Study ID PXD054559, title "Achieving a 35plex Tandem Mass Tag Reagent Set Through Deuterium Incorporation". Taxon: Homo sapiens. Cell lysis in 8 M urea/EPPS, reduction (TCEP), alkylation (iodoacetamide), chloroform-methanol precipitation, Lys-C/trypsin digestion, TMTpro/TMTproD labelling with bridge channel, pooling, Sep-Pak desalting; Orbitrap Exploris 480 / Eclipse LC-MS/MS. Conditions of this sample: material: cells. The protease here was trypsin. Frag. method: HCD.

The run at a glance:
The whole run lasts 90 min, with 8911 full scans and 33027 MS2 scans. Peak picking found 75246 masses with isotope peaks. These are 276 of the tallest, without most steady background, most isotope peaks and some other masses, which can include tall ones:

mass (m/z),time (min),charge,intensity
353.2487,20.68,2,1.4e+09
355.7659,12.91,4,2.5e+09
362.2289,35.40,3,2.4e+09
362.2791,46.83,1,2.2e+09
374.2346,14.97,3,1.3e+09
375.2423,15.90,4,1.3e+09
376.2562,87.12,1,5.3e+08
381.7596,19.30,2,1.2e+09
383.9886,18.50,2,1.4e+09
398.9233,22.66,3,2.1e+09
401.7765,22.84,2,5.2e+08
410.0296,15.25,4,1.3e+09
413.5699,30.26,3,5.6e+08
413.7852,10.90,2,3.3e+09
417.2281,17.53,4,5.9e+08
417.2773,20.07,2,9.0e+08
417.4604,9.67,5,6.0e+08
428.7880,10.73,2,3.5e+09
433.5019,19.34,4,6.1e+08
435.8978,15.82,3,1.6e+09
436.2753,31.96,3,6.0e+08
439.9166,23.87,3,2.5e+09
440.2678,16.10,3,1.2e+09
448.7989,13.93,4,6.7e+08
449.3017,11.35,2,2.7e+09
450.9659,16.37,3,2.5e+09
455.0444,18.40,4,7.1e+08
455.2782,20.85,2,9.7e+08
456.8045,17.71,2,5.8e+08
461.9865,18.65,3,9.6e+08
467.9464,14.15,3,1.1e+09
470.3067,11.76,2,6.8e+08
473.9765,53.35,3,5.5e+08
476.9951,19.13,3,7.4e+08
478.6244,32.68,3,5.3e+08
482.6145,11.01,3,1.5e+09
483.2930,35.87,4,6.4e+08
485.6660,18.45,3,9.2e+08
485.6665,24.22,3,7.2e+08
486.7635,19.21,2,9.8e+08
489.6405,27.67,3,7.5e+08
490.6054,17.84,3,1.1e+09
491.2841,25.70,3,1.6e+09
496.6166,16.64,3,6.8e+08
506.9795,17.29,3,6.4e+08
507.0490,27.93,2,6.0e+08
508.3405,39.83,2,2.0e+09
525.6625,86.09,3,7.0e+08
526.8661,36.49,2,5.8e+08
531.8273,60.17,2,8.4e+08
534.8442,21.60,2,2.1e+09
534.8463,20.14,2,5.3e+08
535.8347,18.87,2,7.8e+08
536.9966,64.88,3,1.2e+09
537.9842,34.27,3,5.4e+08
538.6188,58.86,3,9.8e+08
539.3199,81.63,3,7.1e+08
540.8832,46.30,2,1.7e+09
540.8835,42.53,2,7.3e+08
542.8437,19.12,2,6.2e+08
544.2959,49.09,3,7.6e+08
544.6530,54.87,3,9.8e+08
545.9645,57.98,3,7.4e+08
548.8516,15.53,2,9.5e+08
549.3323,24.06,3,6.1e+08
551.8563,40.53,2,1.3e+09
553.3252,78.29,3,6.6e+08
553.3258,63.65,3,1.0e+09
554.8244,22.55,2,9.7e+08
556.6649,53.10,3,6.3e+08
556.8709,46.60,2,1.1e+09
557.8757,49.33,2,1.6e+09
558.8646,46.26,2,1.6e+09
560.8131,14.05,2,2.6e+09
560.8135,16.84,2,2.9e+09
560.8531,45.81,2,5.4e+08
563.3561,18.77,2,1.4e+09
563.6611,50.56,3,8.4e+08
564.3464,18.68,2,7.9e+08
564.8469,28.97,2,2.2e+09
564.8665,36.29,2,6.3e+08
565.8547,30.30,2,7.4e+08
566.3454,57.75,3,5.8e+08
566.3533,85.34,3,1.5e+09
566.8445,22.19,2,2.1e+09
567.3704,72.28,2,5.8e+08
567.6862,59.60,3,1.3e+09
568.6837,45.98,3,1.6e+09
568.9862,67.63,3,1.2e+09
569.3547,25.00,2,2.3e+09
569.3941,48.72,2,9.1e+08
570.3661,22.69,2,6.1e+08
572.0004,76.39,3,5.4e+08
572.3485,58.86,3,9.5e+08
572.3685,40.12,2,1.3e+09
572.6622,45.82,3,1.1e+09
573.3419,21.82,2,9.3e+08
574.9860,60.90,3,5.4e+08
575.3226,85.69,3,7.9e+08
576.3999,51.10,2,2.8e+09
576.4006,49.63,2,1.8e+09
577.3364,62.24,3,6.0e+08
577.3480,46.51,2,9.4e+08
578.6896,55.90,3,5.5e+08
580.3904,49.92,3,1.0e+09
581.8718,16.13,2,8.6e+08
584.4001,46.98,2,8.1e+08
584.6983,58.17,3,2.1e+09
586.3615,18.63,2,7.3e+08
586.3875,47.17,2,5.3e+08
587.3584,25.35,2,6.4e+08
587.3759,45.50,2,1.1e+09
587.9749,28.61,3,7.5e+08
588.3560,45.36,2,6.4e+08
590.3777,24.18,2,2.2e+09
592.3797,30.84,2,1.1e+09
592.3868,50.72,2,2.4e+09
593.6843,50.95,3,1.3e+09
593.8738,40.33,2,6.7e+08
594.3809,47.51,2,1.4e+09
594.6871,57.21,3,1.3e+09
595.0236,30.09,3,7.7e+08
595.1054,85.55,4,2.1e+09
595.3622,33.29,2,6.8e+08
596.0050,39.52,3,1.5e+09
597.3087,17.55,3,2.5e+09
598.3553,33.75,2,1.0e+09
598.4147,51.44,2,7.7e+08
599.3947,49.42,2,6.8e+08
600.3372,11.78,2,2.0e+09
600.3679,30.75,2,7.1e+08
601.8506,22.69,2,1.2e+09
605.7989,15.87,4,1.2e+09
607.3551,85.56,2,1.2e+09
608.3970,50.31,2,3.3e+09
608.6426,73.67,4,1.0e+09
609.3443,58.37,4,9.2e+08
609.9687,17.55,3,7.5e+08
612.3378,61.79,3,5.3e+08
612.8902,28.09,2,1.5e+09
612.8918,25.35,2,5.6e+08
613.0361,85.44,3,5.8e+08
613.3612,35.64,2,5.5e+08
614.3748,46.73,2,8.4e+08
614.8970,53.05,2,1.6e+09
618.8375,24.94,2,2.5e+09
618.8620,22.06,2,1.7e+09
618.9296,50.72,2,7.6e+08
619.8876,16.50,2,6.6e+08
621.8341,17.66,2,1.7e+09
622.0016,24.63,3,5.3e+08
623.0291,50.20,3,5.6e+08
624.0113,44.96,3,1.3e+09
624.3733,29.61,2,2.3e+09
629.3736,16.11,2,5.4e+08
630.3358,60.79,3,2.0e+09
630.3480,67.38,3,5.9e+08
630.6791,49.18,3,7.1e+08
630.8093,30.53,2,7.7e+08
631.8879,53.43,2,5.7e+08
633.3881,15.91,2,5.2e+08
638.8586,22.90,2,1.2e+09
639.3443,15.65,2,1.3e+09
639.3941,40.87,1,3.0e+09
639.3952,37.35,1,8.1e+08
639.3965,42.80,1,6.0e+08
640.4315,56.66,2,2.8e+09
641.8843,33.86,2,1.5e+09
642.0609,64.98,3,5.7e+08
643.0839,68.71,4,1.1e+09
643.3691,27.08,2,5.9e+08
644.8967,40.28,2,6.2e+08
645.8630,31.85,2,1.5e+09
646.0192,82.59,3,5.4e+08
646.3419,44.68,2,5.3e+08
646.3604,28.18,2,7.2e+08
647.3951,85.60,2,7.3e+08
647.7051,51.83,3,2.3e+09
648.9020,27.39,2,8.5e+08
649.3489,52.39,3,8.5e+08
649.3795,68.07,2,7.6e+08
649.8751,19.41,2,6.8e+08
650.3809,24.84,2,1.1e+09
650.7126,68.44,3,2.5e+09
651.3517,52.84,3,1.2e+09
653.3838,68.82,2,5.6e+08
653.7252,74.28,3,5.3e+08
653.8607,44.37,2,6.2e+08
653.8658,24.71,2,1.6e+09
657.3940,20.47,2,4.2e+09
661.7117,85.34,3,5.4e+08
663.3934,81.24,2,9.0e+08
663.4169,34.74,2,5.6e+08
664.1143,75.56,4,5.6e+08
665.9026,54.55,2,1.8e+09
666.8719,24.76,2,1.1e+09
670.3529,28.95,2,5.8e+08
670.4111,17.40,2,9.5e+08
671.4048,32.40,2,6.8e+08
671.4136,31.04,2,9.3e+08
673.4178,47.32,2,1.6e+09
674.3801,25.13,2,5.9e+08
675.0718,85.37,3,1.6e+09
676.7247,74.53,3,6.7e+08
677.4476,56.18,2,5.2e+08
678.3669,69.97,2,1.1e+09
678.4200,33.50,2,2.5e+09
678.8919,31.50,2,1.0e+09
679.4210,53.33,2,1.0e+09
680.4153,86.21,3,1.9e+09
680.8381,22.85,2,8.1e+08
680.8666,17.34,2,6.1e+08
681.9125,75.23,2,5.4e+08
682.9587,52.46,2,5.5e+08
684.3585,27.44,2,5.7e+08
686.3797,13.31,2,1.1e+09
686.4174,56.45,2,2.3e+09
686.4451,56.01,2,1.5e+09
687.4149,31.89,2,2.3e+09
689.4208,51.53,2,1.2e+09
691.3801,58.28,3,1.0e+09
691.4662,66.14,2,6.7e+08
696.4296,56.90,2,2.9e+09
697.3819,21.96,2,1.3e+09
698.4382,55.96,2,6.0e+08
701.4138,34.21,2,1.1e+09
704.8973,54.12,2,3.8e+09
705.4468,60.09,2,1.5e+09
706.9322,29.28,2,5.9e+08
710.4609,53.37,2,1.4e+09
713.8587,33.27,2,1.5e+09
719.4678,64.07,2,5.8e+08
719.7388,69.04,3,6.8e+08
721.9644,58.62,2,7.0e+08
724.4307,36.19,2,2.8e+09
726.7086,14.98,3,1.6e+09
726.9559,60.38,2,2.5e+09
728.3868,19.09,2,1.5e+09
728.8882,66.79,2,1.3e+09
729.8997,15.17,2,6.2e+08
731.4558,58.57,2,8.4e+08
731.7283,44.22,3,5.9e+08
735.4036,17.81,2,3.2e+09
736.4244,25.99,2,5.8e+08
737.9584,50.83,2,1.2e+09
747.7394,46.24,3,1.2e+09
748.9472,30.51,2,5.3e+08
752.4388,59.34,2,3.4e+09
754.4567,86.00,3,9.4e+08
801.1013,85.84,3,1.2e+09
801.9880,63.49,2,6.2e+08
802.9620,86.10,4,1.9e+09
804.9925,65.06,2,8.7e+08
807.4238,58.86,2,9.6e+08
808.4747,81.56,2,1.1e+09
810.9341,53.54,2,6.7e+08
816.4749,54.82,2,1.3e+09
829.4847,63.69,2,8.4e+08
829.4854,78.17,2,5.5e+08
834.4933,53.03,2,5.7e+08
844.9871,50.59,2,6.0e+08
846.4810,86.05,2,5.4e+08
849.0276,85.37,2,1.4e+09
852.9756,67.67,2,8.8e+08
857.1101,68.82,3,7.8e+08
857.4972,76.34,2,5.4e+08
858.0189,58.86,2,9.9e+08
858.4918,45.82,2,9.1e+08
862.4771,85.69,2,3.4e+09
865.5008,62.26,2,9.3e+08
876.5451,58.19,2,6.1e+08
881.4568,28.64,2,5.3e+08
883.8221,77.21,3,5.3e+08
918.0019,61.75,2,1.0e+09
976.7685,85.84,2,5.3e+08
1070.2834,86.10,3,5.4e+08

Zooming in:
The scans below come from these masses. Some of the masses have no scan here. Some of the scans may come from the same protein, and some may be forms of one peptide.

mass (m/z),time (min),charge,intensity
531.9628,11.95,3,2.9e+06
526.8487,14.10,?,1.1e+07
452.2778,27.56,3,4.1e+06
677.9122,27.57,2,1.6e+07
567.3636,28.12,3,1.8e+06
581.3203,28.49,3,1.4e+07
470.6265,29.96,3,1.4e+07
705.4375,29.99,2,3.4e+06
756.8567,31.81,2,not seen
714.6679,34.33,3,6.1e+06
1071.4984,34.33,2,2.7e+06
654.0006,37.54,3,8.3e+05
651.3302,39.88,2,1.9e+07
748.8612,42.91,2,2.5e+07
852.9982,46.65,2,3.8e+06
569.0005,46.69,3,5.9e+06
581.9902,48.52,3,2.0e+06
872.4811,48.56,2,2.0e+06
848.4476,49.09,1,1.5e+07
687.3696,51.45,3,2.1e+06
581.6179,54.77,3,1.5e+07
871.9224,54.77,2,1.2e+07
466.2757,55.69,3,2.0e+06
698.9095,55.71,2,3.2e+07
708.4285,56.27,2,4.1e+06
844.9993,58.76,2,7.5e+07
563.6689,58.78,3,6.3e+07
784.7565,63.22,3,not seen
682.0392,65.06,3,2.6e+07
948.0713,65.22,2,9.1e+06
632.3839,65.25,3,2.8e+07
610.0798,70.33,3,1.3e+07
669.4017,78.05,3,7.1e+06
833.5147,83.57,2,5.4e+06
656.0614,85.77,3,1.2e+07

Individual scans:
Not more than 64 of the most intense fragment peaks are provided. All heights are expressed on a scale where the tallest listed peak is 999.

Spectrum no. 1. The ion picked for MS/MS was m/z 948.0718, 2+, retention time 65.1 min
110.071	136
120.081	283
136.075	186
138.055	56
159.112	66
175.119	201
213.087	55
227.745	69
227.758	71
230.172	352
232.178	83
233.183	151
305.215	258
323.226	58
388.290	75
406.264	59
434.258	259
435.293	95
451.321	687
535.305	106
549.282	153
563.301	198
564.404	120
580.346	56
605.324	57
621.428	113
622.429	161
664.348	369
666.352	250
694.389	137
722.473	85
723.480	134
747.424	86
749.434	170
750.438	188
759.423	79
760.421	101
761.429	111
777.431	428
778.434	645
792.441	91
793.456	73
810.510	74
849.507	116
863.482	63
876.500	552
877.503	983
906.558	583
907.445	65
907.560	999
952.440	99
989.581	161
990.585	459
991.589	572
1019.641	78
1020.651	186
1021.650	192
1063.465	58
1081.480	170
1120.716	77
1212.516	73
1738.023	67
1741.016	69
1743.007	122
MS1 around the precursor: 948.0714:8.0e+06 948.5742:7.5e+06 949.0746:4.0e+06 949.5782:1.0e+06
Ions assigned:
451.321  y(1)
564.404  y(2)
621.428  y(3)
722.473  y(4)
906.558  y(6)
1019.641  y(7)
434.258  b(1)
563.301  b(2)
664.348  b(3)
777.431  b(4)
876.500  b(5)
989.581  b(6)
759.423  b(4)-18
406.264  a(1)
535.305  a(2)
749.434  a(4)
305.215  whole tag
Possible sequences: {"[TMTpro]-EETLVIPSTGIK[TMTpro]": 0.99}
Protein: Protein LTV1 homolog (LTV1, Q96GA3)

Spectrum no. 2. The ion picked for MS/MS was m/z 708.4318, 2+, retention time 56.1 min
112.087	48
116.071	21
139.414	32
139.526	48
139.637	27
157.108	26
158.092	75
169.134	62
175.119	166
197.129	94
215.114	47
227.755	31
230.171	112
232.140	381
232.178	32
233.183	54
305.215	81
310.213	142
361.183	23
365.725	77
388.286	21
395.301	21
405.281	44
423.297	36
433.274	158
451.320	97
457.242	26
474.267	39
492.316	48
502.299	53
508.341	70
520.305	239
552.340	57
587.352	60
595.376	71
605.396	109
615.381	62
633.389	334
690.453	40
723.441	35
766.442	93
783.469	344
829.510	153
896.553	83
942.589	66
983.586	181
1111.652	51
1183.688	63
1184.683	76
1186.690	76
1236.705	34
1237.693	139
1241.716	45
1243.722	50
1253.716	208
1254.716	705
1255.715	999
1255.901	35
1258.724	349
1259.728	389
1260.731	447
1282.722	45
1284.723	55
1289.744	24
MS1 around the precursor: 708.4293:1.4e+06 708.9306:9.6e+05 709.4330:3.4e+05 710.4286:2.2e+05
Ions assigned:
175.119  y(1)
232.140  y(2)
361.183  y(3)
474.267  y(4)
587.352  y(5)
783.469  y(7)
896.553  y(8)
983.586  y(9)
433.274  b(1)
520.305  b(2)
633.389  b(3)
829.510  b(5)
942.589  b(6)
157.108  y(1)-18
158.092  y(1)-17
215.114  y(2)-17
457.242  y(4)-17
766.442  y(7)-17
502.299  b(2)-18
615.381  b(3)-18
405.281  a(1)
492.316  a(2)
605.396  a(3)
310.213  IPV internal
423.297  IPVL internal
552.340  PVLLE internal
112.087  Imm-R-17
305.215  whole tag
Possible sequences: {"[TMTpro]-QSIPVLLEGR": 0.99}
Protein: ATP-dependent DNA helicase DDX31 (DDX31, Q9H8H2)

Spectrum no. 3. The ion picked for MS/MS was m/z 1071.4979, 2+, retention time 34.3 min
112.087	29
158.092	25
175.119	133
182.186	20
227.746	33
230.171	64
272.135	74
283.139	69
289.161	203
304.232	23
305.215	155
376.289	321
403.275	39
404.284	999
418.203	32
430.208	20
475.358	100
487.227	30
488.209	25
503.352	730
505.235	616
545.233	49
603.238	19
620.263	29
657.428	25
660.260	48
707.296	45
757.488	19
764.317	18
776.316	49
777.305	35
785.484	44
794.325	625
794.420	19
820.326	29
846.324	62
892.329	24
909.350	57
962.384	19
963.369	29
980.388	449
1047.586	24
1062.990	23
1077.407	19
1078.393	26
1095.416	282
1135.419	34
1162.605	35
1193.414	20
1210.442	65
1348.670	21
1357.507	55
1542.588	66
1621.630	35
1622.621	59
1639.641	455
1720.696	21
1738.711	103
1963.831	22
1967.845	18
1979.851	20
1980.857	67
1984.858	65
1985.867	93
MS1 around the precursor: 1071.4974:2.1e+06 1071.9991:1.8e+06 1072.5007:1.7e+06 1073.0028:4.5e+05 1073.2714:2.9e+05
Ions assigned:
175.119  y(1)
289.161  y(2)
418.203  y(3)
505.235  y(4)
620.263  y(5)
707.296  y(6)
794.325  y(7)
909.350  y(8)
980.388  y(9)
1095.416  y(10)
1210.442  y(11)
1357.507  y(12)
1542.588  y(14)
1639.641  y(15)
820.326  y(15)^2
1738.711  y(16)
404.284  b(1)
503.352  b(2)
657.428  b(4)
785.484  b(5)
1047.586  b(7)
1162.605  b(8)
1348.670  b(10)
158.092  y(1)-17
272.135  y(2)-17
487.227  y(4)-18
488.209  y(4)-17
603.238  y(5)-17
776.316  y(7)-18
777.305  y(7)-17
892.329  y(8)-17
962.384  y(9)-18
963.369  y(9)-17
1077.407  y(10)-18
1078.393  y(10)-17
1193.414  y(11)-17
1621.630  y(15)-18
1622.621  y(15)-17
1720.696  y(16)-18
376.289  a(1)
475.358  a(2)
757.488  a(5)
1062.990  precursor-17^2
283.139  PGQ internal
430.208  PGQF internal
545.233  PGQFD internal
660.260  PGQFDD internal
112.087  Imm-R-17
305.215  whole tag
Possible sequences: {"[TMTpro]-VVPGQFDDADSSDSENR": 0.99}
Protein: Serine/threonine-protein kinase RIO1 (RIOK1, Q9BRS2)

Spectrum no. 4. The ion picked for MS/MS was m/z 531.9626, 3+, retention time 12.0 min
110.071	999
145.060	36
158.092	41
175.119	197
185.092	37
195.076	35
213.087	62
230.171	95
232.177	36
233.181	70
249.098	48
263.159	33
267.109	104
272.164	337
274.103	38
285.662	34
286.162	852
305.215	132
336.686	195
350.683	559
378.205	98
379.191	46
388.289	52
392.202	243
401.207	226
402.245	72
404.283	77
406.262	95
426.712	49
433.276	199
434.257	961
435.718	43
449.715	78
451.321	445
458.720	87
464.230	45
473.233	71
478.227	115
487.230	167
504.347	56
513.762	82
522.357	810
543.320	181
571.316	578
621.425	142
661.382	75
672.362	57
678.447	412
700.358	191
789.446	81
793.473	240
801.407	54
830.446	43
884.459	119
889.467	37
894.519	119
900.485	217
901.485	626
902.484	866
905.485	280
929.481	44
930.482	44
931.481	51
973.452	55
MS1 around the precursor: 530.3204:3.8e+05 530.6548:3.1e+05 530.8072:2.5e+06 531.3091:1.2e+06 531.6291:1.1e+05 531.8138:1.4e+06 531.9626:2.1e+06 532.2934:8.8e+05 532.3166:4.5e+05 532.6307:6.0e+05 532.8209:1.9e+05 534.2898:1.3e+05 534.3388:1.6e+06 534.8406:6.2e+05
Ions assigned:
451.321  y(1)
522.357  y(2)
621.425  y(3)
678.447  y(4)
793.473  y(5)
894.519  y(6)
434.257  b(1)
571.316  b(2)
286.162  b(2)^2
700.358  b(3)
350.683  b(3)^2
801.407  b(4)
401.207  b(4)^2
458.720  b(5)^2
973.452  b(6)
487.230  b(6)^2
504.347  y(2)-18
392.202  b(4)-18^2
449.715  b(5)-18^2
478.227  b(6)-18^2
406.262  a(1)
543.320  a(2)
672.362  a(3)
249.098  HE-18 internal
267.109  HE internal
274.103  TN[Deamidated]G internal
110.071  Imm-H
305.215  whole tag
Possible sequences: {"[TMTpro]-EHETN[Deamidated]GVAK[TMTpro]": 0.99}
Protein: Signal transducer and activator of transcription 1-alpha/beta (STAT1, P42224)

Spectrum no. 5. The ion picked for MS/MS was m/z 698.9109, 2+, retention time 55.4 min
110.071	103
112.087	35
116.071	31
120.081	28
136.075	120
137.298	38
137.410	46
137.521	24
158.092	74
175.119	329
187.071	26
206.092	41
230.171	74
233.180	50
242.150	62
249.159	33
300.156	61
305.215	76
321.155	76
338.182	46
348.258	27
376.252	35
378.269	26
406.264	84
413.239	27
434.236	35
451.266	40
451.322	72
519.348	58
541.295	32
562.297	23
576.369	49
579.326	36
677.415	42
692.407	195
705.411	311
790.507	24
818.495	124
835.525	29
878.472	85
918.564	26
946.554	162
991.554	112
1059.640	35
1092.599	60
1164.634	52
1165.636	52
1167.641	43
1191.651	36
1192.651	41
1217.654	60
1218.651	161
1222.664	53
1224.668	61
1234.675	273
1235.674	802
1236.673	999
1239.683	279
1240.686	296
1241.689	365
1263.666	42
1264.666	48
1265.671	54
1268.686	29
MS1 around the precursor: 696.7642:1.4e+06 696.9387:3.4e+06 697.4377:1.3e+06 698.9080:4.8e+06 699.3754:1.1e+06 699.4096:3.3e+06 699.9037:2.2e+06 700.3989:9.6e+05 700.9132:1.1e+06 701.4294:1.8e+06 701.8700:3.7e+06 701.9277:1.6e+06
Ions assigned:
175.119  y(1)
338.182  y(2)
451.266  y(3)
579.326  y(4)
692.407  y(5)
878.472  y(7)
991.554  y(8)
406.264  b(1)
519.348  b(2)
576.369  b(3)
705.411  b(4)
818.495  b(5)
946.554  b(6)
1059.640  b(7)
158.092  y(1)-17
321.155  y(2)-17
434.236  y(3)-17
562.297  y(4)-17
378.269  a(1)
677.415  a(4)
918.564  a(6)
300.156  LGE internal
413.239  LGEL internal
112.087  Imm-R-17
136.075  Imm-Y
305.215  whole tag
Possible sequences: {"[TMTpro]-TLGELQLYR": 0.99}
Protein: NGFI-A-binding protein 2 (NAB2, Q15742) (or a close relative)

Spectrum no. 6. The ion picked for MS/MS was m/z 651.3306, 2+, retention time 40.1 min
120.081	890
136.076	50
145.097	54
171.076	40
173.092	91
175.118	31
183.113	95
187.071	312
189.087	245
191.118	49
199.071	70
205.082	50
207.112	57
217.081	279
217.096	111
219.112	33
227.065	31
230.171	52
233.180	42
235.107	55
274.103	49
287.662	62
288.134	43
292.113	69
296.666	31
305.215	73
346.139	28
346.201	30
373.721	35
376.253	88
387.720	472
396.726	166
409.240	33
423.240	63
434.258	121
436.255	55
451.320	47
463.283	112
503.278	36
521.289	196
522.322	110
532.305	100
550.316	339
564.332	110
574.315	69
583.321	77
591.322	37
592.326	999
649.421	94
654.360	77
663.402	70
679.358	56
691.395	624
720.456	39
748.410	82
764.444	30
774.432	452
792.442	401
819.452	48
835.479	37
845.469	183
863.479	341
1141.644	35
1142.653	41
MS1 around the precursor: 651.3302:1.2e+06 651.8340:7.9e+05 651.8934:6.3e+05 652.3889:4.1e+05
Ions assigned:
205.082  y(2)
292.113  y(3)
434.258  b(1)
521.289  b(2)
592.326  b(3)
691.395  b(4)
792.442  b(5)
863.479  b(6)
187.071  y(2)-18
274.103  y(3)-18
503.278  b(2)-18
574.315  b(3)-18
774.432  b(5)-18
845.469  b(6)-18
564.332  a(3)
663.402  a(4)
764.444  a(5)
835.479  a(6)
145.097  TA-28 internal
173.092  TA internal
189.087  SE-28 internal
191.118  AF-28 internal
199.071  SE-18 internal
207.112  FS-28 internal
217.081  SE internal
217.096  FS-18 internal
219.112  AF internal
235.107  FS internal
120.081  Imm-F
305.215  whole tag
Possible sequences: {"[TMTpro]-ESAVTAFSEG": 0.99}
Protein: Suppressor of tumorigenicity 14 protein (ST14, Q9Y5Y6)

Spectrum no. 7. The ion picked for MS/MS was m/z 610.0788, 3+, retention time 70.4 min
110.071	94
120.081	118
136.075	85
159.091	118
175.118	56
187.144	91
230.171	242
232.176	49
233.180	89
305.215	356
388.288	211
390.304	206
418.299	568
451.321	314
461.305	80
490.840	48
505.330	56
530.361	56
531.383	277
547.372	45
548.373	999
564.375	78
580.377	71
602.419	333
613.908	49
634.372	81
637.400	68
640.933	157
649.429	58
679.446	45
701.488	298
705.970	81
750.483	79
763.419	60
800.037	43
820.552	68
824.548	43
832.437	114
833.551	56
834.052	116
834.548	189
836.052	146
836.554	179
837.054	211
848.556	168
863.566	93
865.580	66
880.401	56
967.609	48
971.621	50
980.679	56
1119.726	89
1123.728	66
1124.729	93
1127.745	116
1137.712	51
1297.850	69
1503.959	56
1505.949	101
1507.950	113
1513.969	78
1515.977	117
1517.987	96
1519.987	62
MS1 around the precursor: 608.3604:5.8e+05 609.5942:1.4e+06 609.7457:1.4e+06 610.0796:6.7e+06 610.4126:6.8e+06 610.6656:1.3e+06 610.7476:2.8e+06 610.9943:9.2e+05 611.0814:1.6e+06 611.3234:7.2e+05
Ions assigned:
451.321  y(1)
548.373  y(2)
980.679  y(3)
490.840  y(3)^2
1127.745  y(4)
564.375  y(4)^2
613.908  y(5)^2
1297.850  y(6)
649.429  y(6)^2
705.970  y(7)^2
418.299  b(1)
531.383  b(2)
602.419  b(3)
701.488  b(4)
848.556  b(5)
640.933  b(6)^2
530.361  y(2)-18
390.304  a(1)
580.377  FK[TMTpro] internal
679.446  VFK[TMTpro] internal
750.483  AVFK[TMTpro] internal
120.081  Imm-F
305.215  whole tag
Possible sequences: {"[TMTpro]-IIAVFK[TMTpro]PK[TMTpro]": 0.99}
Protein: Phosphatidylinositol 4-kinase type 2-alpha (PI4K2A, Q9BTU6)

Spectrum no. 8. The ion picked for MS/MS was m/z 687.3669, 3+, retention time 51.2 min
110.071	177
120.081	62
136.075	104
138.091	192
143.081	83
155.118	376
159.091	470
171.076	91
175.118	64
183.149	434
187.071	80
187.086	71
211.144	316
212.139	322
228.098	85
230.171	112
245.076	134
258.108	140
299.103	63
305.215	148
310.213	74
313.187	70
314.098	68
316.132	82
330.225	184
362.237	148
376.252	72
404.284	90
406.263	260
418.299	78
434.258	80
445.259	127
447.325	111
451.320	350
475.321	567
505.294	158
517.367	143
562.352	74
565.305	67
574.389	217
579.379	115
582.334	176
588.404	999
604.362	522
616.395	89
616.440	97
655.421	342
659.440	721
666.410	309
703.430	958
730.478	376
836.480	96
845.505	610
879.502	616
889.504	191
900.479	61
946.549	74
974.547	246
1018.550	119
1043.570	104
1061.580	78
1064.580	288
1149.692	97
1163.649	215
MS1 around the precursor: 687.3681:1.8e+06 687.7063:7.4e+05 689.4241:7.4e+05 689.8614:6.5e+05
Ions assigned:
451.320  y(1)
579.379  y(2)
666.410  y(3)
900.479  y(5)
434.258  b(1)
505.294  b(2)
604.362  b(3)
703.430  b(4)
889.504  b(5)
1018.550  b(6)
562.352  y(2)-17
836.480  y(5)-64
406.263  a(1)
159.091  Imm-W
305.215  whole tag
Possible sequences: {"[TMTpro]-EAVVWEAASM[Oxidation]SQK[TMTpro]": 0.90}
Protein: Nucleolar protein 6 (NOL6, Q9H6R4)

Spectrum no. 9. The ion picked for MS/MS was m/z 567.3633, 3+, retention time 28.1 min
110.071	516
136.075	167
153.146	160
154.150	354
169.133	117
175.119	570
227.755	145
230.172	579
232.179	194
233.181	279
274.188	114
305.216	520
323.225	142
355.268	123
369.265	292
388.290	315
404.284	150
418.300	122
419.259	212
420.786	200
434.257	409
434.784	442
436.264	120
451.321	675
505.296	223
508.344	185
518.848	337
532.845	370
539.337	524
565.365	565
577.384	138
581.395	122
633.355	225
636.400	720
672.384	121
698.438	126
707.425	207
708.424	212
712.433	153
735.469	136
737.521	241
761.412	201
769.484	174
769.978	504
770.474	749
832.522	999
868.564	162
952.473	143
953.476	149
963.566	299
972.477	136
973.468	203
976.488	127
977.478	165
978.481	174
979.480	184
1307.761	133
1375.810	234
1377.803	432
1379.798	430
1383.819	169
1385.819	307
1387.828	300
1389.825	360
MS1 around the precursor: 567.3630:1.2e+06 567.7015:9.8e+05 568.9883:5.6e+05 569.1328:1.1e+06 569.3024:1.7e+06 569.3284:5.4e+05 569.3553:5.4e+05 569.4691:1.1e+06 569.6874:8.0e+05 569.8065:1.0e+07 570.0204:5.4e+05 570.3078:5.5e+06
Ions assigned:
451.321  y(1)
508.344  y(2)
565.365  y(3)
636.400  y(4)
735.469  y(5)
832.522  y(6)
963.566  y(7)
737.521  b(1)
369.265  b(1)^2
868.564  b(2)
434.784  b(2)^2
532.845  b(4)^2
305.216  whole tag
Possible sequences: {"[TMTpro]-K[TMTpro]MPVAGGK[TMTpro]": 0.99}
Protein: Poly [ADP-ribose] polymerase 2 (PARP2, Q9UGN5)

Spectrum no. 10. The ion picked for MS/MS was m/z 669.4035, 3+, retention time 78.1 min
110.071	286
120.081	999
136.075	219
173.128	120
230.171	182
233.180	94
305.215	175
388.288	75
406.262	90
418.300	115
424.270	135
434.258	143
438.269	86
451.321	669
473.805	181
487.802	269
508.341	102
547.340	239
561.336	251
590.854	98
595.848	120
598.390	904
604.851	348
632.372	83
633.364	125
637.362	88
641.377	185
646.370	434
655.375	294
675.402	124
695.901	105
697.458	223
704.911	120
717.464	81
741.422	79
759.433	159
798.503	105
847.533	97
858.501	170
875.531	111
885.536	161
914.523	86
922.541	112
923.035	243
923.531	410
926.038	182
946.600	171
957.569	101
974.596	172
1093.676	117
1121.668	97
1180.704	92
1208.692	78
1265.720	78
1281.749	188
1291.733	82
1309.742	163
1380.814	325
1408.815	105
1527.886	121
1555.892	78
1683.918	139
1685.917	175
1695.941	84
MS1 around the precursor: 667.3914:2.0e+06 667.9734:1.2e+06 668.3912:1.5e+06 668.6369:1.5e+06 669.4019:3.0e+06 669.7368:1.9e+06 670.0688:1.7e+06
Ions assigned:
451.321  y(1)
598.390  y(2)
697.458  y(3)
798.503  y(4)
885.536  y(5)
875.531  b(5)
438.269  b(5)^2
974.596  b(6)
487.802  b(6)^2
1121.668  b(7)
561.336  b(7)^2
1208.692  b(8)
604.851  b(8)^2
1309.742  b(9)
655.375  b(9)^2
1408.815  b(10)
704.911  b(10)^2
1555.892  b(11)
759.433  b(4)-17
858.501  b(5)-17
957.569  b(6)-17
595.848  b(8)-18^2
1291.733  b(9)-18
646.370  b(9)-18^2
695.901  b(10)-18^2
847.533  a(5)
946.600  a(6)
1093.676  a(7)
1180.704  a(8)
1281.749  a(9)
1380.814  a(10)
1527.886  a(11)
120.081  Imm-F
305.215  whole tag
Possible sequences: {"[TMTpro]-DRVTVVFSTVFK[TMTpro]": 0.99}
Protein: Actin-related protein 2/3 complex subunit 2 (ARPC2, O15144)

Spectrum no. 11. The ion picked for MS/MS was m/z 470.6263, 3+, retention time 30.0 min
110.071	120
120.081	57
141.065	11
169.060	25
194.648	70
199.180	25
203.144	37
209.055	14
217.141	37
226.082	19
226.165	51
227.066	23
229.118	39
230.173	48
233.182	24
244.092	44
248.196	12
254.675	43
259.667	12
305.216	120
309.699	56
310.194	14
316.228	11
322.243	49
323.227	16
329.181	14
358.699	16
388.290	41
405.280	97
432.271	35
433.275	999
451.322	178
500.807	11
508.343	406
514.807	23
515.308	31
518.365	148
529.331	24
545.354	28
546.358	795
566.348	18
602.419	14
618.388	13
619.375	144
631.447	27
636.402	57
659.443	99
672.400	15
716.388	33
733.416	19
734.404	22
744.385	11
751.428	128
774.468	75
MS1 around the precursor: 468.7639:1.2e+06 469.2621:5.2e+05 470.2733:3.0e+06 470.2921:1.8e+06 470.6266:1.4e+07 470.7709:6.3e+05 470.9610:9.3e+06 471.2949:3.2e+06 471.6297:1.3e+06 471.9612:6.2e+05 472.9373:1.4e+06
Ions assigned:
451.322  y(1)
226.165  y(1)^2
508.343  y(2)
254.675  y(2)^2
636.402  y(3)
751.428  y(4)
433.275  b(1)
546.358  b(2)
659.443  b(3)
774.468  b(4)
618.388  y(3)-18
619.375  y(3)-17
310.194  y(3)-17^2
733.416  y(4)-18
734.404  y(4)-17
529.331  b(2)-17
405.280  a(1)
518.365  a(2)
631.447  a(3)
229.118  ID internal
244.092  DQ internal
305.216  whole tag
Possible sequences: {"[TMTpro]-QLIDQGK[TMTpro]": 0.99}
Protein: Phosphopentomutase (PGM2, Q96G03)

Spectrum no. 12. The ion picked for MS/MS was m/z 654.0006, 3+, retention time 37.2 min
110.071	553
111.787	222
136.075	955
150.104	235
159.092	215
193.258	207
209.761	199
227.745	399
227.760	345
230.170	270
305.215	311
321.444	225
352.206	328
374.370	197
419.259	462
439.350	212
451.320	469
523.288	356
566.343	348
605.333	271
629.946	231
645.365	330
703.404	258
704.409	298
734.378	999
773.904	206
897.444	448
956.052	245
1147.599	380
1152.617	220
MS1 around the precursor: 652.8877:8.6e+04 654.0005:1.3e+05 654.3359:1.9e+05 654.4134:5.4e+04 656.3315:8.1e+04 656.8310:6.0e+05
Ions assigned:
451.320  y(1)
566.343  y(2)
703.404  y(3)
352.206  y(3)^2
419.259  b(1)
605.333  b(2)
734.378  b(3)
897.444  b(4)
110.071  Imm-H
136.075  Imm-Y
159.092  Imm-W
305.215  whole tag
Possible sequences: {"[TMTpro]-NWEYIC[Carbamidomethyl]SHDK[TMTpro]": 0.99}
Protein: Protein angel homolog 2 (ANGEL2, Q5VTE6)

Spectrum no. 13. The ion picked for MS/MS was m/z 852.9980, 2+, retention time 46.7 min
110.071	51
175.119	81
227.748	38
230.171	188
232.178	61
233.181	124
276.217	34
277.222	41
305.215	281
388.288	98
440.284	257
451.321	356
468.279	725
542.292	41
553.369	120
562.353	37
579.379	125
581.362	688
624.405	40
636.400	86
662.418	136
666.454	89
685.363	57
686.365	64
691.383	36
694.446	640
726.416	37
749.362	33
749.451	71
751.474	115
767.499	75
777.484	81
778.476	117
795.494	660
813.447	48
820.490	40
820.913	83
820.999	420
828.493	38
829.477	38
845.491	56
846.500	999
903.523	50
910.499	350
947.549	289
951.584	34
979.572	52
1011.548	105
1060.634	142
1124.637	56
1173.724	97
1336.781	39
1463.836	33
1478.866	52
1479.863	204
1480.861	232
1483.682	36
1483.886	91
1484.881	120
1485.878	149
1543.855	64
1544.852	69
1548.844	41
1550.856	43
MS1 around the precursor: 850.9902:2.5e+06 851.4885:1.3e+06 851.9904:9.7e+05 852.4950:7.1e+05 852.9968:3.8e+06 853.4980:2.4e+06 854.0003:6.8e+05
Ions assigned:
451.321  y(1)
579.379  y(2)
726.416  y(3)
813.447  y(4)
910.499  y(5)
1011.548  y(6)
1124.637  y(7)
468.279  b(1)
581.362  b(2)
694.446  b(3)
795.494  b(4)
979.572  b(6)
562.353  y(2)-17
662.418  y(3)-64
749.451  y(4)-64
846.500  y(5)-64
947.549  y(6)-64
1060.634  y(7)-64
1173.724  y(8)-64
777.484  b(4)-18
440.284  a(1)
553.369  a(2)
666.454  a(3)
767.499  a(4)
951.584  a(6)
820.999  precursor-64^2
305.215  whole tag
Possible sequences: {"[TMTpro]-YLLTPSM[Oxidation]QK[TMTpro]": 0.99}
Protein: Proteasome assembly chaperone 2 (PSMG2, Q969U7)

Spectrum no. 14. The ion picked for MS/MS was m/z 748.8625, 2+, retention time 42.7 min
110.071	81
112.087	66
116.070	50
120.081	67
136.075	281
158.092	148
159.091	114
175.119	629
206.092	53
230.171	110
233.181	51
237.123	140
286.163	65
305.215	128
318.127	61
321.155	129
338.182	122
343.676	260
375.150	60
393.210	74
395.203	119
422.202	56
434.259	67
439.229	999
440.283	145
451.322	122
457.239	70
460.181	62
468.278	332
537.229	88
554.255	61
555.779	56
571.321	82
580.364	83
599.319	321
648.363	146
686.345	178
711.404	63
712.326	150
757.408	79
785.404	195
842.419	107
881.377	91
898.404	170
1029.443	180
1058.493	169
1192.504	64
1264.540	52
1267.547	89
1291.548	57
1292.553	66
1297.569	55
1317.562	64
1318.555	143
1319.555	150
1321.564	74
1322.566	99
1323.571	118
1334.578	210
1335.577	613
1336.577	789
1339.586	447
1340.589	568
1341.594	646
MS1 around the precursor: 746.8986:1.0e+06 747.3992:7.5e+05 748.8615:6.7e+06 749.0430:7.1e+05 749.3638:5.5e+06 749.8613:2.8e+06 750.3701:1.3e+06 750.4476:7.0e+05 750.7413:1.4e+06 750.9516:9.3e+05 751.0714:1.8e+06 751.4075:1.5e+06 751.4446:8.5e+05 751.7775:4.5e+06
Ions assigned:
175.119  y(1)
338.182  y(2)
439.229  y(3)
554.255  y(4)
712.326  y(6)
898.404  y(7)
1029.443  y(8)
468.278  b(1)
599.319  b(2)
785.404  b(3)
842.419  b(4)
1058.493  b(6)
158.092  y(1)-17
321.155  y(2)-17
422.202  y(3)-17
537.229  y(4)-17
881.377  y(7)-17
440.283  a(1)
571.321  a(2)
757.408  a(3)
318.127  MW internal
375.150  MWG internal
460.181  WGTD internal
112.087  Imm-R-17
136.075  Imm-Y
159.091  Imm-W
305.215  whole tag
Possible sequences: {"[TMTpro]-YMWGTDTYR": 0.99}
Protein: Ubiquitin conjugation factor E4 A (UBE4A, Q14139)

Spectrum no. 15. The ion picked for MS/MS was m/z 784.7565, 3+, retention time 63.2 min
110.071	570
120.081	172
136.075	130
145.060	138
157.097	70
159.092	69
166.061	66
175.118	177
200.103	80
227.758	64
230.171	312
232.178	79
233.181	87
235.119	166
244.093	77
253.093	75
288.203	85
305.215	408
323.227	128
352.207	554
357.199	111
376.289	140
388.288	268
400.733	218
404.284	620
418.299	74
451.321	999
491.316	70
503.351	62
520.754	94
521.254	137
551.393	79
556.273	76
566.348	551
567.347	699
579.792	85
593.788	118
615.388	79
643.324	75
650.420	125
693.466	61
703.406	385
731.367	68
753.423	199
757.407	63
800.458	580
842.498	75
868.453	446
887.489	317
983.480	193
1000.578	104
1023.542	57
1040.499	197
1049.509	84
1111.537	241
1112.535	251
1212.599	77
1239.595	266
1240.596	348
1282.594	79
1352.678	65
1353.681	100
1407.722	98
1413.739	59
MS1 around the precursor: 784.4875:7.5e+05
Ions assigned:
451.321  y(1)
566.348  y(2)
703.406  y(3)
352.207  y(3)^2
800.458  y(4)
400.733  y(4)^2
887.489  y(5)
1000.578  y(6)
404.284  b(1)
567.347  b(2)
753.423  b(3)
868.453  b(4)
983.480  b(5)
1040.499  b(6)
1111.537  b(7)
1239.595  b(8)
1352.678  b(9)
376.289  a(1)
200.103  AQ internal
235.119  PH internal
244.093  N[Deamidated]GA internal
253.093  HD internal
110.071  Imm-H
136.075  Imm-Y
159.092  Imm-W
305.215  whole tag
1112.535  b(7) 13C
1240.596  b(8) 13C
1353.681  b(9) 13C
Possible sequences: {"[TMTpro]-VYWDN[Deamidated]GAQIISPHDK[TMTpro]": 0.99}
Protein: Phosphopentomutase (PGM2, Q96G03)

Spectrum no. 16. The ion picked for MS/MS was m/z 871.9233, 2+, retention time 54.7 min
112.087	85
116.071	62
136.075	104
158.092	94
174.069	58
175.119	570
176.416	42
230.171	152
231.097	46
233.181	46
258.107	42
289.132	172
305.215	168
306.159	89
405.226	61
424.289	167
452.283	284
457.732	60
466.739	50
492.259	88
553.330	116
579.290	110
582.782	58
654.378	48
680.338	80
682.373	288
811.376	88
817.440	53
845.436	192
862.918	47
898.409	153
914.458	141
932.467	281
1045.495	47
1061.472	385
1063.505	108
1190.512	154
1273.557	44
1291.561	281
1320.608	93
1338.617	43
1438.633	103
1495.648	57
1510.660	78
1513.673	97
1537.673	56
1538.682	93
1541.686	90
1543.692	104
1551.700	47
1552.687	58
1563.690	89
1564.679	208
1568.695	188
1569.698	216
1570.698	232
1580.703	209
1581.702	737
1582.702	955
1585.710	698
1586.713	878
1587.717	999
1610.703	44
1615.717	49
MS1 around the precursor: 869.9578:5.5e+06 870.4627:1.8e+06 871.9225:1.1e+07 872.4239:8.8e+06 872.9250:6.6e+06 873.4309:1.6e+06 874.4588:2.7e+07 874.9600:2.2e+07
Ions assigned:
175.119  y(1)
306.159  y(2)
405.226  y(3)
492.259  y(4)
579.290  y(5)
680.338  y(6)
811.376  y(7)
898.409  y(8)
1061.472  y(9)
1190.512  y(10)
1291.561  y(11)
452.283  b(1)
553.330  b(2)
682.373  b(3)
845.436  b(4)
932.467  b(5)
1063.505  b(6)
1338.617  b(9)
158.092  y(1)-17
289.132  y(2)-17
1273.557  y(11)-18
914.458  b(5)-18
1045.495  b(6)-18
1320.608  b(9)-18
424.289  a(1)
654.378  a(3)
817.440  a(4)
862.918  precursor-18^2
112.087  Imm-R-17
136.075  Imm-Y
305.215  whole tag
Possible sequences: {"[TMTpro]-FTEYSMTSSVMR": 0.99}
Protein: Protein LTV1 homolog (LTV1, Q96GA3)

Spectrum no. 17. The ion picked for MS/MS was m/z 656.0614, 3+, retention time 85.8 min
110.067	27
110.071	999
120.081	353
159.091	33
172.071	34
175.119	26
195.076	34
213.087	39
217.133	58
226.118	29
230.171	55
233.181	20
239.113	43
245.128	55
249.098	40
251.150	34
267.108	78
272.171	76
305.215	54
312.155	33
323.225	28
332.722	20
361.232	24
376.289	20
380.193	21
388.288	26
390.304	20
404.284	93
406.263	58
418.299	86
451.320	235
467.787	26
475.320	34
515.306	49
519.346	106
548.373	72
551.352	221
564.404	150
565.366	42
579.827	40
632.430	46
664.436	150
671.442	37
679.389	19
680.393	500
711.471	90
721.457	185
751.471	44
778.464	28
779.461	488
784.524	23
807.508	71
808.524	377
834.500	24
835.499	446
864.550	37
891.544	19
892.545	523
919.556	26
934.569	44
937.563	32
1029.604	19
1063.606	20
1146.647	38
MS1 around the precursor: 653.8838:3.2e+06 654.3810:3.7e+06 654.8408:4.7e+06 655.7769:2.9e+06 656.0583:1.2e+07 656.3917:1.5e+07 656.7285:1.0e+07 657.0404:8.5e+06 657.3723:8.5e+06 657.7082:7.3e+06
Ions assigned:
451.320  y(1)
564.404  y(2)
711.471  y(3)
808.524  y(4)
937.563  y(5)
418.299  b(1)
565.366  b(2)
680.393  b(3)
779.461  b(4)
892.545  b(5)
1029.604  b(6)
515.306  b(6)^2
579.827  b(7)^2
919.556  y(5)-18
390.304  a(1)
751.471  a(4)
864.550  a(5)
217.133  PF-28 internal
239.113  HE-28 internal
245.128  PF internal
249.098  HE-18 internal
251.150  LH internal
267.108  HE internal
380.193  LHE internal
110.071  Imm-H
120.081  Imm-F
305.215  whole tag
Possible sequences: {"[TMTpro]-LFDVLHEPFLK[TMTpro]": 0.99}
Protein: DNA excision repair protein ERCC-1 (ERCC1, P07992)

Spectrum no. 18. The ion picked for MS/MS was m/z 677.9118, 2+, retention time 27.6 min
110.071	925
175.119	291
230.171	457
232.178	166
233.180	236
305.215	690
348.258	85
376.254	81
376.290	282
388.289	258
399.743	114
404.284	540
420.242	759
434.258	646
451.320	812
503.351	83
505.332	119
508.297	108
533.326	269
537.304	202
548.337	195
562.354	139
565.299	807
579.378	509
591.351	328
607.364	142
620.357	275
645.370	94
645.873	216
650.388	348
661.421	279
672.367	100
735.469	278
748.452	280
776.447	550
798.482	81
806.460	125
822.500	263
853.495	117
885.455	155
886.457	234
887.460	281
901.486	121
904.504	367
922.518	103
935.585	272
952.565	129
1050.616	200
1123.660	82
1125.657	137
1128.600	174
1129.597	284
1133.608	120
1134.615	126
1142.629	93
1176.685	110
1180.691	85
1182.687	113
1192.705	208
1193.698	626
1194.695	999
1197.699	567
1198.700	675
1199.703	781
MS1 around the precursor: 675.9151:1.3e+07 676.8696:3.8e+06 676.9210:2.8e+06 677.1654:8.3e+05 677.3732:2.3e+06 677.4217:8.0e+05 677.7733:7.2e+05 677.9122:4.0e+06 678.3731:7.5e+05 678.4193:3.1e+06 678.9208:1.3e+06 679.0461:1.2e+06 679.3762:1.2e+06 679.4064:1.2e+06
Ions assigned:
451.320  y(1)
579.378  y(2)
735.469  y(4)
822.500  y(5)
935.585  y(6)
420.242  b(1)
533.326  b(2)
620.357  b(3)
776.447  b(5)
904.504  b(6)
562.354  y(2)-17
661.421  y(3)-17
505.332  a(2)
748.452  a(5)
305.215  whole tag
Possible sequences: {"[TMTpro]-DLSGVQK[TMTpro]": 0.95}
Protein: Serine/threonine-protein kinase RIO1 (RIOK1, Q9BRS2)

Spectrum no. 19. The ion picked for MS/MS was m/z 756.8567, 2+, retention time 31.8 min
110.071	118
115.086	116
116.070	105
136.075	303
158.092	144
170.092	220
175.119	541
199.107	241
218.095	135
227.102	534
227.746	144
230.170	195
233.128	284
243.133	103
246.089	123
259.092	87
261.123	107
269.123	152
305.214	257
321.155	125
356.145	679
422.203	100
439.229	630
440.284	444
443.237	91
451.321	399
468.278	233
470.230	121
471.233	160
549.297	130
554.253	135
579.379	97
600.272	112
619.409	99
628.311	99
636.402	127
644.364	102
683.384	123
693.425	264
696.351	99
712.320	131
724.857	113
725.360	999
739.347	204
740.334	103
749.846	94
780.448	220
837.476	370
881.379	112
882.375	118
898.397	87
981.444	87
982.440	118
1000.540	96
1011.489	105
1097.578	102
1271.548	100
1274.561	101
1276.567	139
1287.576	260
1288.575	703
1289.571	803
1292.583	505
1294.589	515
Compared with scan 14, this peptide measures about 15.99 Da heavier. Shared peaks include that scan's b(1), y(1), y(3), y(4), y(6) and y(7).
Ions assigned:
175.119  y(1)
439.229  y(3)
554.253  y(4)
712.320  y(6)
898.397  y(7)
468.278  b(1)
158.092  y(1)-17
321.155  y(2)-17
422.203  y(3)-17
269.123  y(4)-17^2
881.379  y(7)-17
981.444  y(8)-64
440.284  a(1)
724.857  precursor-64^2
136.075  Imm-Y
305.214  whole tag
882.375  y(7)-17 13C
Possible sequences: {"[TMTpro]-YM[Oxidation]WGTDTYR": 0.99}
Protein: Ubiquitin conjugation factor E4 A (UBE4A, Q14139)

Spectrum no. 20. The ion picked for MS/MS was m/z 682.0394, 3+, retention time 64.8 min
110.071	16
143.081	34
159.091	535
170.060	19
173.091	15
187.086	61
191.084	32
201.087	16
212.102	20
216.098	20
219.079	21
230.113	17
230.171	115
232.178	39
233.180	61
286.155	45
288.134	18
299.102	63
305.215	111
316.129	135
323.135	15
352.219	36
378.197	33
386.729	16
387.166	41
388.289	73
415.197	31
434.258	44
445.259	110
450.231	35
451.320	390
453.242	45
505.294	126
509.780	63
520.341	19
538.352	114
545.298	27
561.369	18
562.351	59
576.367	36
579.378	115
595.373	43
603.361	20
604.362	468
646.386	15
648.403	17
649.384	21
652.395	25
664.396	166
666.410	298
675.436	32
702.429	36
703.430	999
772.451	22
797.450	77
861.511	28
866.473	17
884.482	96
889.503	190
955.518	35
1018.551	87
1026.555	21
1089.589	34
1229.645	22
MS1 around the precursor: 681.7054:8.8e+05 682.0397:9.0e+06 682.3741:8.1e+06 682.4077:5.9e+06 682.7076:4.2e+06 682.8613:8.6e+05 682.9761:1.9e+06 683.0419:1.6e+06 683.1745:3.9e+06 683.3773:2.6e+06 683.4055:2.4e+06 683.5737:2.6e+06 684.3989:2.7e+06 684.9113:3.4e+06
Compared with scan 8, the neutral mass is about 15.98 Da lighter. Shared peaks include that scan's b(2), b(3), b(4), b(5), b(6), y(1), y(2) and y(3). Shifted by that mass: scan 8's y(5) to 884.482.
Ions assigned:
451.320  y(1)
579.378  y(2)
666.410  y(3)
797.450  y(4)
884.482  y(5)
955.518  y(6)
1026.555  y(7)
434.258  b(1)
505.294  b(2)
604.362  b(3)
703.430  b(4)
889.503  b(5)
1018.551  b(6)
1089.589  b(7)
561.369  y(2)-18
562.351  y(2)-17
648.403  y(3)-18
649.384  y(3)-17
866.473  y(5)-18
1229.645  b(9)-18
576.367  a(3)
675.436  a(4)
861.511  a(5)
143.081  AA internal
173.091  EA-28 internal
191.084  SM-28 internal
201.087  EA internal
212.102  AAS-18 internal
216.098  SQ internal
219.079  SM internal
230.113  AAS internal
286.155  VW internal
288.134  WE-28 internal
316.129  WE internal
387.166  WEA internal
415.197  VWE internal
159.091  Imm-W
305.215  whole tag
Possible sequences: {"[TMTpro]-EAVVWEAASMSQK[TMTpro]": 0.99}
Protein: Nucleolar protein 6 (NOL6, Q9H6R4)

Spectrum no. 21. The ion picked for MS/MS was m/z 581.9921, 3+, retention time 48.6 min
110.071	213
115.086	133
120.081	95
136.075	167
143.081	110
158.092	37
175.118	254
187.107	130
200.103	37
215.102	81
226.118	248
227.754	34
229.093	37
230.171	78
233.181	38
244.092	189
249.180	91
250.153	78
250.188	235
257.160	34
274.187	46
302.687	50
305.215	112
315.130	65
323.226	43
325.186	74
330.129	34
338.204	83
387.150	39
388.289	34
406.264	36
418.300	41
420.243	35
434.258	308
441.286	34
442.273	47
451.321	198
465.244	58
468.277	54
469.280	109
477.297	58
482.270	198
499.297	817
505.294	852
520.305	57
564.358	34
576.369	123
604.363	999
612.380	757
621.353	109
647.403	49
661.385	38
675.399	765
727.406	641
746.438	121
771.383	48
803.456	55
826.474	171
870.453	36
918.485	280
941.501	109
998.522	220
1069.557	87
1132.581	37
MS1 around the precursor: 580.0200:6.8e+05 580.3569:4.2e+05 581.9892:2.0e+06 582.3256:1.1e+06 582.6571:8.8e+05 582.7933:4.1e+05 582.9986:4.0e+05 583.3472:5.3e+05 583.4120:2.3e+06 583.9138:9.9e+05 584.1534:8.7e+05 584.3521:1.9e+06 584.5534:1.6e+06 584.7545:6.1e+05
Ions assigned:
175.118  y(1)
274.187  y(2)
499.297  y(4)
250.153  y(4)^2
612.380  y(5)
727.406  y(6)
826.474  y(7)
941.501  y(8)
998.522  y(9)
1069.557  y(10)
434.258  b(1)
505.294  b(2)
604.363  b(3)
675.399  b(4)
746.438  b(5)
803.456  b(6)
918.485  b(7)
1132.581  b(9)
158.092  y(1)-17
257.160  y(2)-17
482.270  y(4)-17
406.264  a(1)
477.297  a(2)
576.369  a(3)
647.403  a(4)
115.086  AA-28 internal
143.081  AA internal
187.107  DV-28 internal
200.103  AAG internal
215.102  DV internal
226.118  PQ internal
244.092  AGD internal
315.130  AAGD internal
325.186  PQV internal
330.129  DVD internal
387.150  GDVD internal
305.215  whole tag
Possible sequences: {"[TMTpro]-EAVAAGDVDLPQVR": 0.99}
Protein: Carbohydrate deacetylase (YDJC, A8MPS7)

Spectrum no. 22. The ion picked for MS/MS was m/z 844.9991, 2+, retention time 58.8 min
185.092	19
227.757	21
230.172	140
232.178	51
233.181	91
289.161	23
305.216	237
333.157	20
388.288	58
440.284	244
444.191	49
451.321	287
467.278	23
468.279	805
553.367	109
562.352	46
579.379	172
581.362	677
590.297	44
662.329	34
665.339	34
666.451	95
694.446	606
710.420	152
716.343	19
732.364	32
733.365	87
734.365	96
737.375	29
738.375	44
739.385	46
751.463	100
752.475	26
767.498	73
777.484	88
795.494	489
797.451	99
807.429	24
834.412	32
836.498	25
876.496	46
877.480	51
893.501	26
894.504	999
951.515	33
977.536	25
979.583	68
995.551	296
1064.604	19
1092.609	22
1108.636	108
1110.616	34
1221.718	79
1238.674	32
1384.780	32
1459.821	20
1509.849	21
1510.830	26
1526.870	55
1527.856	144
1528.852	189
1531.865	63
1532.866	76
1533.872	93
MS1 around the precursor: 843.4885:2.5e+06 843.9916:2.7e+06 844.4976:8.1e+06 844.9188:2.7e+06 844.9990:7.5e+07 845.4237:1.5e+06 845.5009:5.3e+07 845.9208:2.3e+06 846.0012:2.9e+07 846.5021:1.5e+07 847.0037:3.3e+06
Against scan 13, this peptide measures about 16.00 Da lighter. Recurring here: that scan's b(1), b(2), b(3), b(4), b(6), y(1) and y(2). Shifted by that mass: that scan's y(3) to 710.420, y(4) to 797.451, y(5) to 894.504, y(6) to 995.551, y(7) to 1108.636.
Ions assigned:
451.321  y(1)
579.379  y(2)
710.420  y(3)
797.451  y(4)
894.504  y(5)
995.551  y(6)
1108.636  y(7)
1221.718  y(8)
468.279  b(1)
581.362  b(2)
694.446  b(3)
795.494  b(4)
979.583  b(6)
1110.616  b(7)
1238.674  b(8)
562.352  y(2)-17
876.496  y(5)-18
877.480  y(5)-17
977.536  y(6)-18
777.484  b(4)-18
1092.609  b(7)-18
440.284  a(1)
553.367  a(2)
666.451  a(3)
767.498  a(4)
185.092  PS internal
444.191  PSMQ internal
305.216  whole tag
Possible sequences: {"[TMTpro]-YLLTPSMQK[TMTpro]": 0.99}
Protein: Proteasome assembly chaperone 2 (PSMG2, Q969U7)

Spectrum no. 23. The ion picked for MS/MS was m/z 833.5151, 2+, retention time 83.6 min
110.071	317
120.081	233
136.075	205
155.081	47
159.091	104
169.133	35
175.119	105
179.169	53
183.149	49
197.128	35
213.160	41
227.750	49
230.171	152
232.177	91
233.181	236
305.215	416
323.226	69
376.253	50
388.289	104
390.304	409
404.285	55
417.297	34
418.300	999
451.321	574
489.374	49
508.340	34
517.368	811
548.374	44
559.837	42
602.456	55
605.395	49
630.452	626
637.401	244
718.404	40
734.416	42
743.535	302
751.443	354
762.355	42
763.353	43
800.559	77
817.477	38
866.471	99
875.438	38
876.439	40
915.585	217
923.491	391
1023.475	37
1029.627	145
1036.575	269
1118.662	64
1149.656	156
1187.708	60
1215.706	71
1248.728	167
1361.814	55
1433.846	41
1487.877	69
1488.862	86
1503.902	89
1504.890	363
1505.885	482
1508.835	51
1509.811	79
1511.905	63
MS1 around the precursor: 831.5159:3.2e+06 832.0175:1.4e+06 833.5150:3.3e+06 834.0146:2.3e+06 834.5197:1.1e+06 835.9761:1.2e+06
Ions assigned:
451.321  y(1)
637.401  y(2)
751.443  y(3)
866.471  y(4)
923.491  y(5)
1036.575  y(6)
1149.656  y(7)
1248.728  y(8)
418.300  b(1)
517.368  b(2)
630.452  b(3)
743.535  b(4)
800.559  b(5)
915.585  b(6)
1029.627  b(7)
1215.706  b(8)
734.416  y(3)-17
390.304  a(1)
489.374  a(2)
602.456  a(3)
1187.708  a(8)
213.160  VI internal
159.091  Imm-W
305.215  whole tag
Possible sequences: {"[TMTpro]-IVILGDNWK[TMTpro]": 0.99}
Protein: SEC14-like protein 4 (SEC14L4, Q9UDX3)

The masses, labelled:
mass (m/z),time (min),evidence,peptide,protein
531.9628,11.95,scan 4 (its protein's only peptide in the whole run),[TMTpro]-EHETN[Deamidated]GVAK[TMTpro],STAT1 (rests on one peptide)
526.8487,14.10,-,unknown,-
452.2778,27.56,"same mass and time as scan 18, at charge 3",[TMTpro]-DLSGVQK[TMTpro],RIOK1
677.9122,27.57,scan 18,[TMTpro]-DLSGVQK[TMTpro],RIOK1
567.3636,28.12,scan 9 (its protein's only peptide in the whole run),[TMTpro]-K[TMTpro]MPVAGGK[TMTpro],PARP2 (rests on one peptide)
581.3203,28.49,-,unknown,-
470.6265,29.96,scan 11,[TMTpro]-QLIDQGK[TMTpro],PGM2
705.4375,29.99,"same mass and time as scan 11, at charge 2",[TMTpro]-QLIDQGK[TMTpro],PGM2
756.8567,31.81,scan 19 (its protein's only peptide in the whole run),[TMTpro]-YM[Oxidation]WGTDTYR,UBE4A (rests on one peptide)
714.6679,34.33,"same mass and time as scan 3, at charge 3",[TMTpro]-VVPGQFDDADSSDSENR,RIOK1
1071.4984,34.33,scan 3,[TMTpro]-VVPGQFDDADSSDSENR,RIOK1
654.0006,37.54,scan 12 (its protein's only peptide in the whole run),[TMTpro]-NWEYIC[Carbamidomethyl]SHDK[TMTpro],ANGEL2 (rests on one peptide)
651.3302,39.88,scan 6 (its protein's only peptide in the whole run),[TMTpro]-ESAVTAFSEG,ST14 (rests on one peptide)
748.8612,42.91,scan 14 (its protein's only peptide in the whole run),[TMTpro]-YMWGTDTYR,UBE4A (rests on one peptide)
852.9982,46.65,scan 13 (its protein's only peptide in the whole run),[TMTpro]-YLLTPSM[Oxidation]QK[TMTpro],PSMG2 (rests on one peptide)
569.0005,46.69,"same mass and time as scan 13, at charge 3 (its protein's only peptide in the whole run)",[TMTpro]-YLLTPSM[Oxidation]QK[TMTpro],PSMG2 (rests on one peptide)
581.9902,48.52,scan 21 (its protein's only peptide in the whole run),[TMTpro]-EAVAAGDVDLPQVR,YDJC (rests on one peptide)
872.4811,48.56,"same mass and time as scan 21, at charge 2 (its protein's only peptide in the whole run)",[TMTpro]-EAVAAGDVDLPQVR,YDJC (rests on one peptide)
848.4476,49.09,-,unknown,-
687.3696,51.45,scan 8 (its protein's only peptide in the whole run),[TMTpro]-EAVVWEAASM[Oxidation]SQK[TMTpro],NOL6 (rests on one peptide)
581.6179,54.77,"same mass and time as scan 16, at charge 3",[TMTpro]-FTEYSMTSSVMR,LTV1
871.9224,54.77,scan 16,[TMTpro]-FTEYSMTSSVMR,LTV1
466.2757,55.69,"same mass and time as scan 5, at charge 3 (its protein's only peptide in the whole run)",[TMTpro]-TLGELQLYR,NAB2 (or a close relative) (rests on one peptide)
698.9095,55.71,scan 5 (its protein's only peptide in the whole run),[TMTpro]-TLGELQLYR,NAB2 (or a close relative) (rests on one peptide)
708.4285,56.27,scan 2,[TMTpro]-QSIPVLLEGR,DDX31
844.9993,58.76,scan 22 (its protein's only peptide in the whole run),[TMTpro]-YLLTPSMQK[TMTpro],PSMG2 (rests on one peptide)
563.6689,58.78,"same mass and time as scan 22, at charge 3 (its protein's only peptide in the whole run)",[TMTpro]-YLLTPSMQK[TMTpro],PSMG2 (rests on one peptide)
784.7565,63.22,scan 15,[TMTpro]-VYWDN[Deamidated]GAQIISPHDK[TMTpro],PGM2
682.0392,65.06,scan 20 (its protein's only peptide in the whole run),[TMTpro]-EAVVWEAASMSQK[TMTpro],NOL6 (rests on one peptide)
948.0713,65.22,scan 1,[TMTpro]-EETLVIPSTGIK[TMTpro],LTV1
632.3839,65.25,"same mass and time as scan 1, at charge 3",[TMTpro]-EETLVIPSTGIK[TMTpro],LTV1
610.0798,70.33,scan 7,[TMTpro]-IIAVFK[TMTpro]PK[TMTpro],PI4K2A
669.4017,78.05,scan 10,[TMTpro]-DRVTVVFSTVFK[TMTpro],ARPC2
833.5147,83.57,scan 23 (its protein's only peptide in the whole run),[TMTpro]-IVILGDNWK[TMTpro],SEC14L4 (rests on one peptide)
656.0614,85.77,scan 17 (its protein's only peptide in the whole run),[TMTpro]-LFDVLHEPFLK[TMTpro],ERCC1 (rests on one peptide)

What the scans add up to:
- Scans 1 and 16: 2 peptides of Protein LTV1 homolog (LTV1, Q96GA3). These scans cover residues 97-108 and 240-251 of its 475 residues.
- Scans 3 and 18: 2 peptides of Serine/threonine-protein kinase RIO1 (RIOK1, Q9BRS2). These scans cover residues 11-27 and 475-481 of its 568 residues.
- Scans 11 and 15: 2 peptides of Phosphopentomutase (PGM2, Q96G03). These scans cover residues 176-190 and 411-417 of its 612 residues.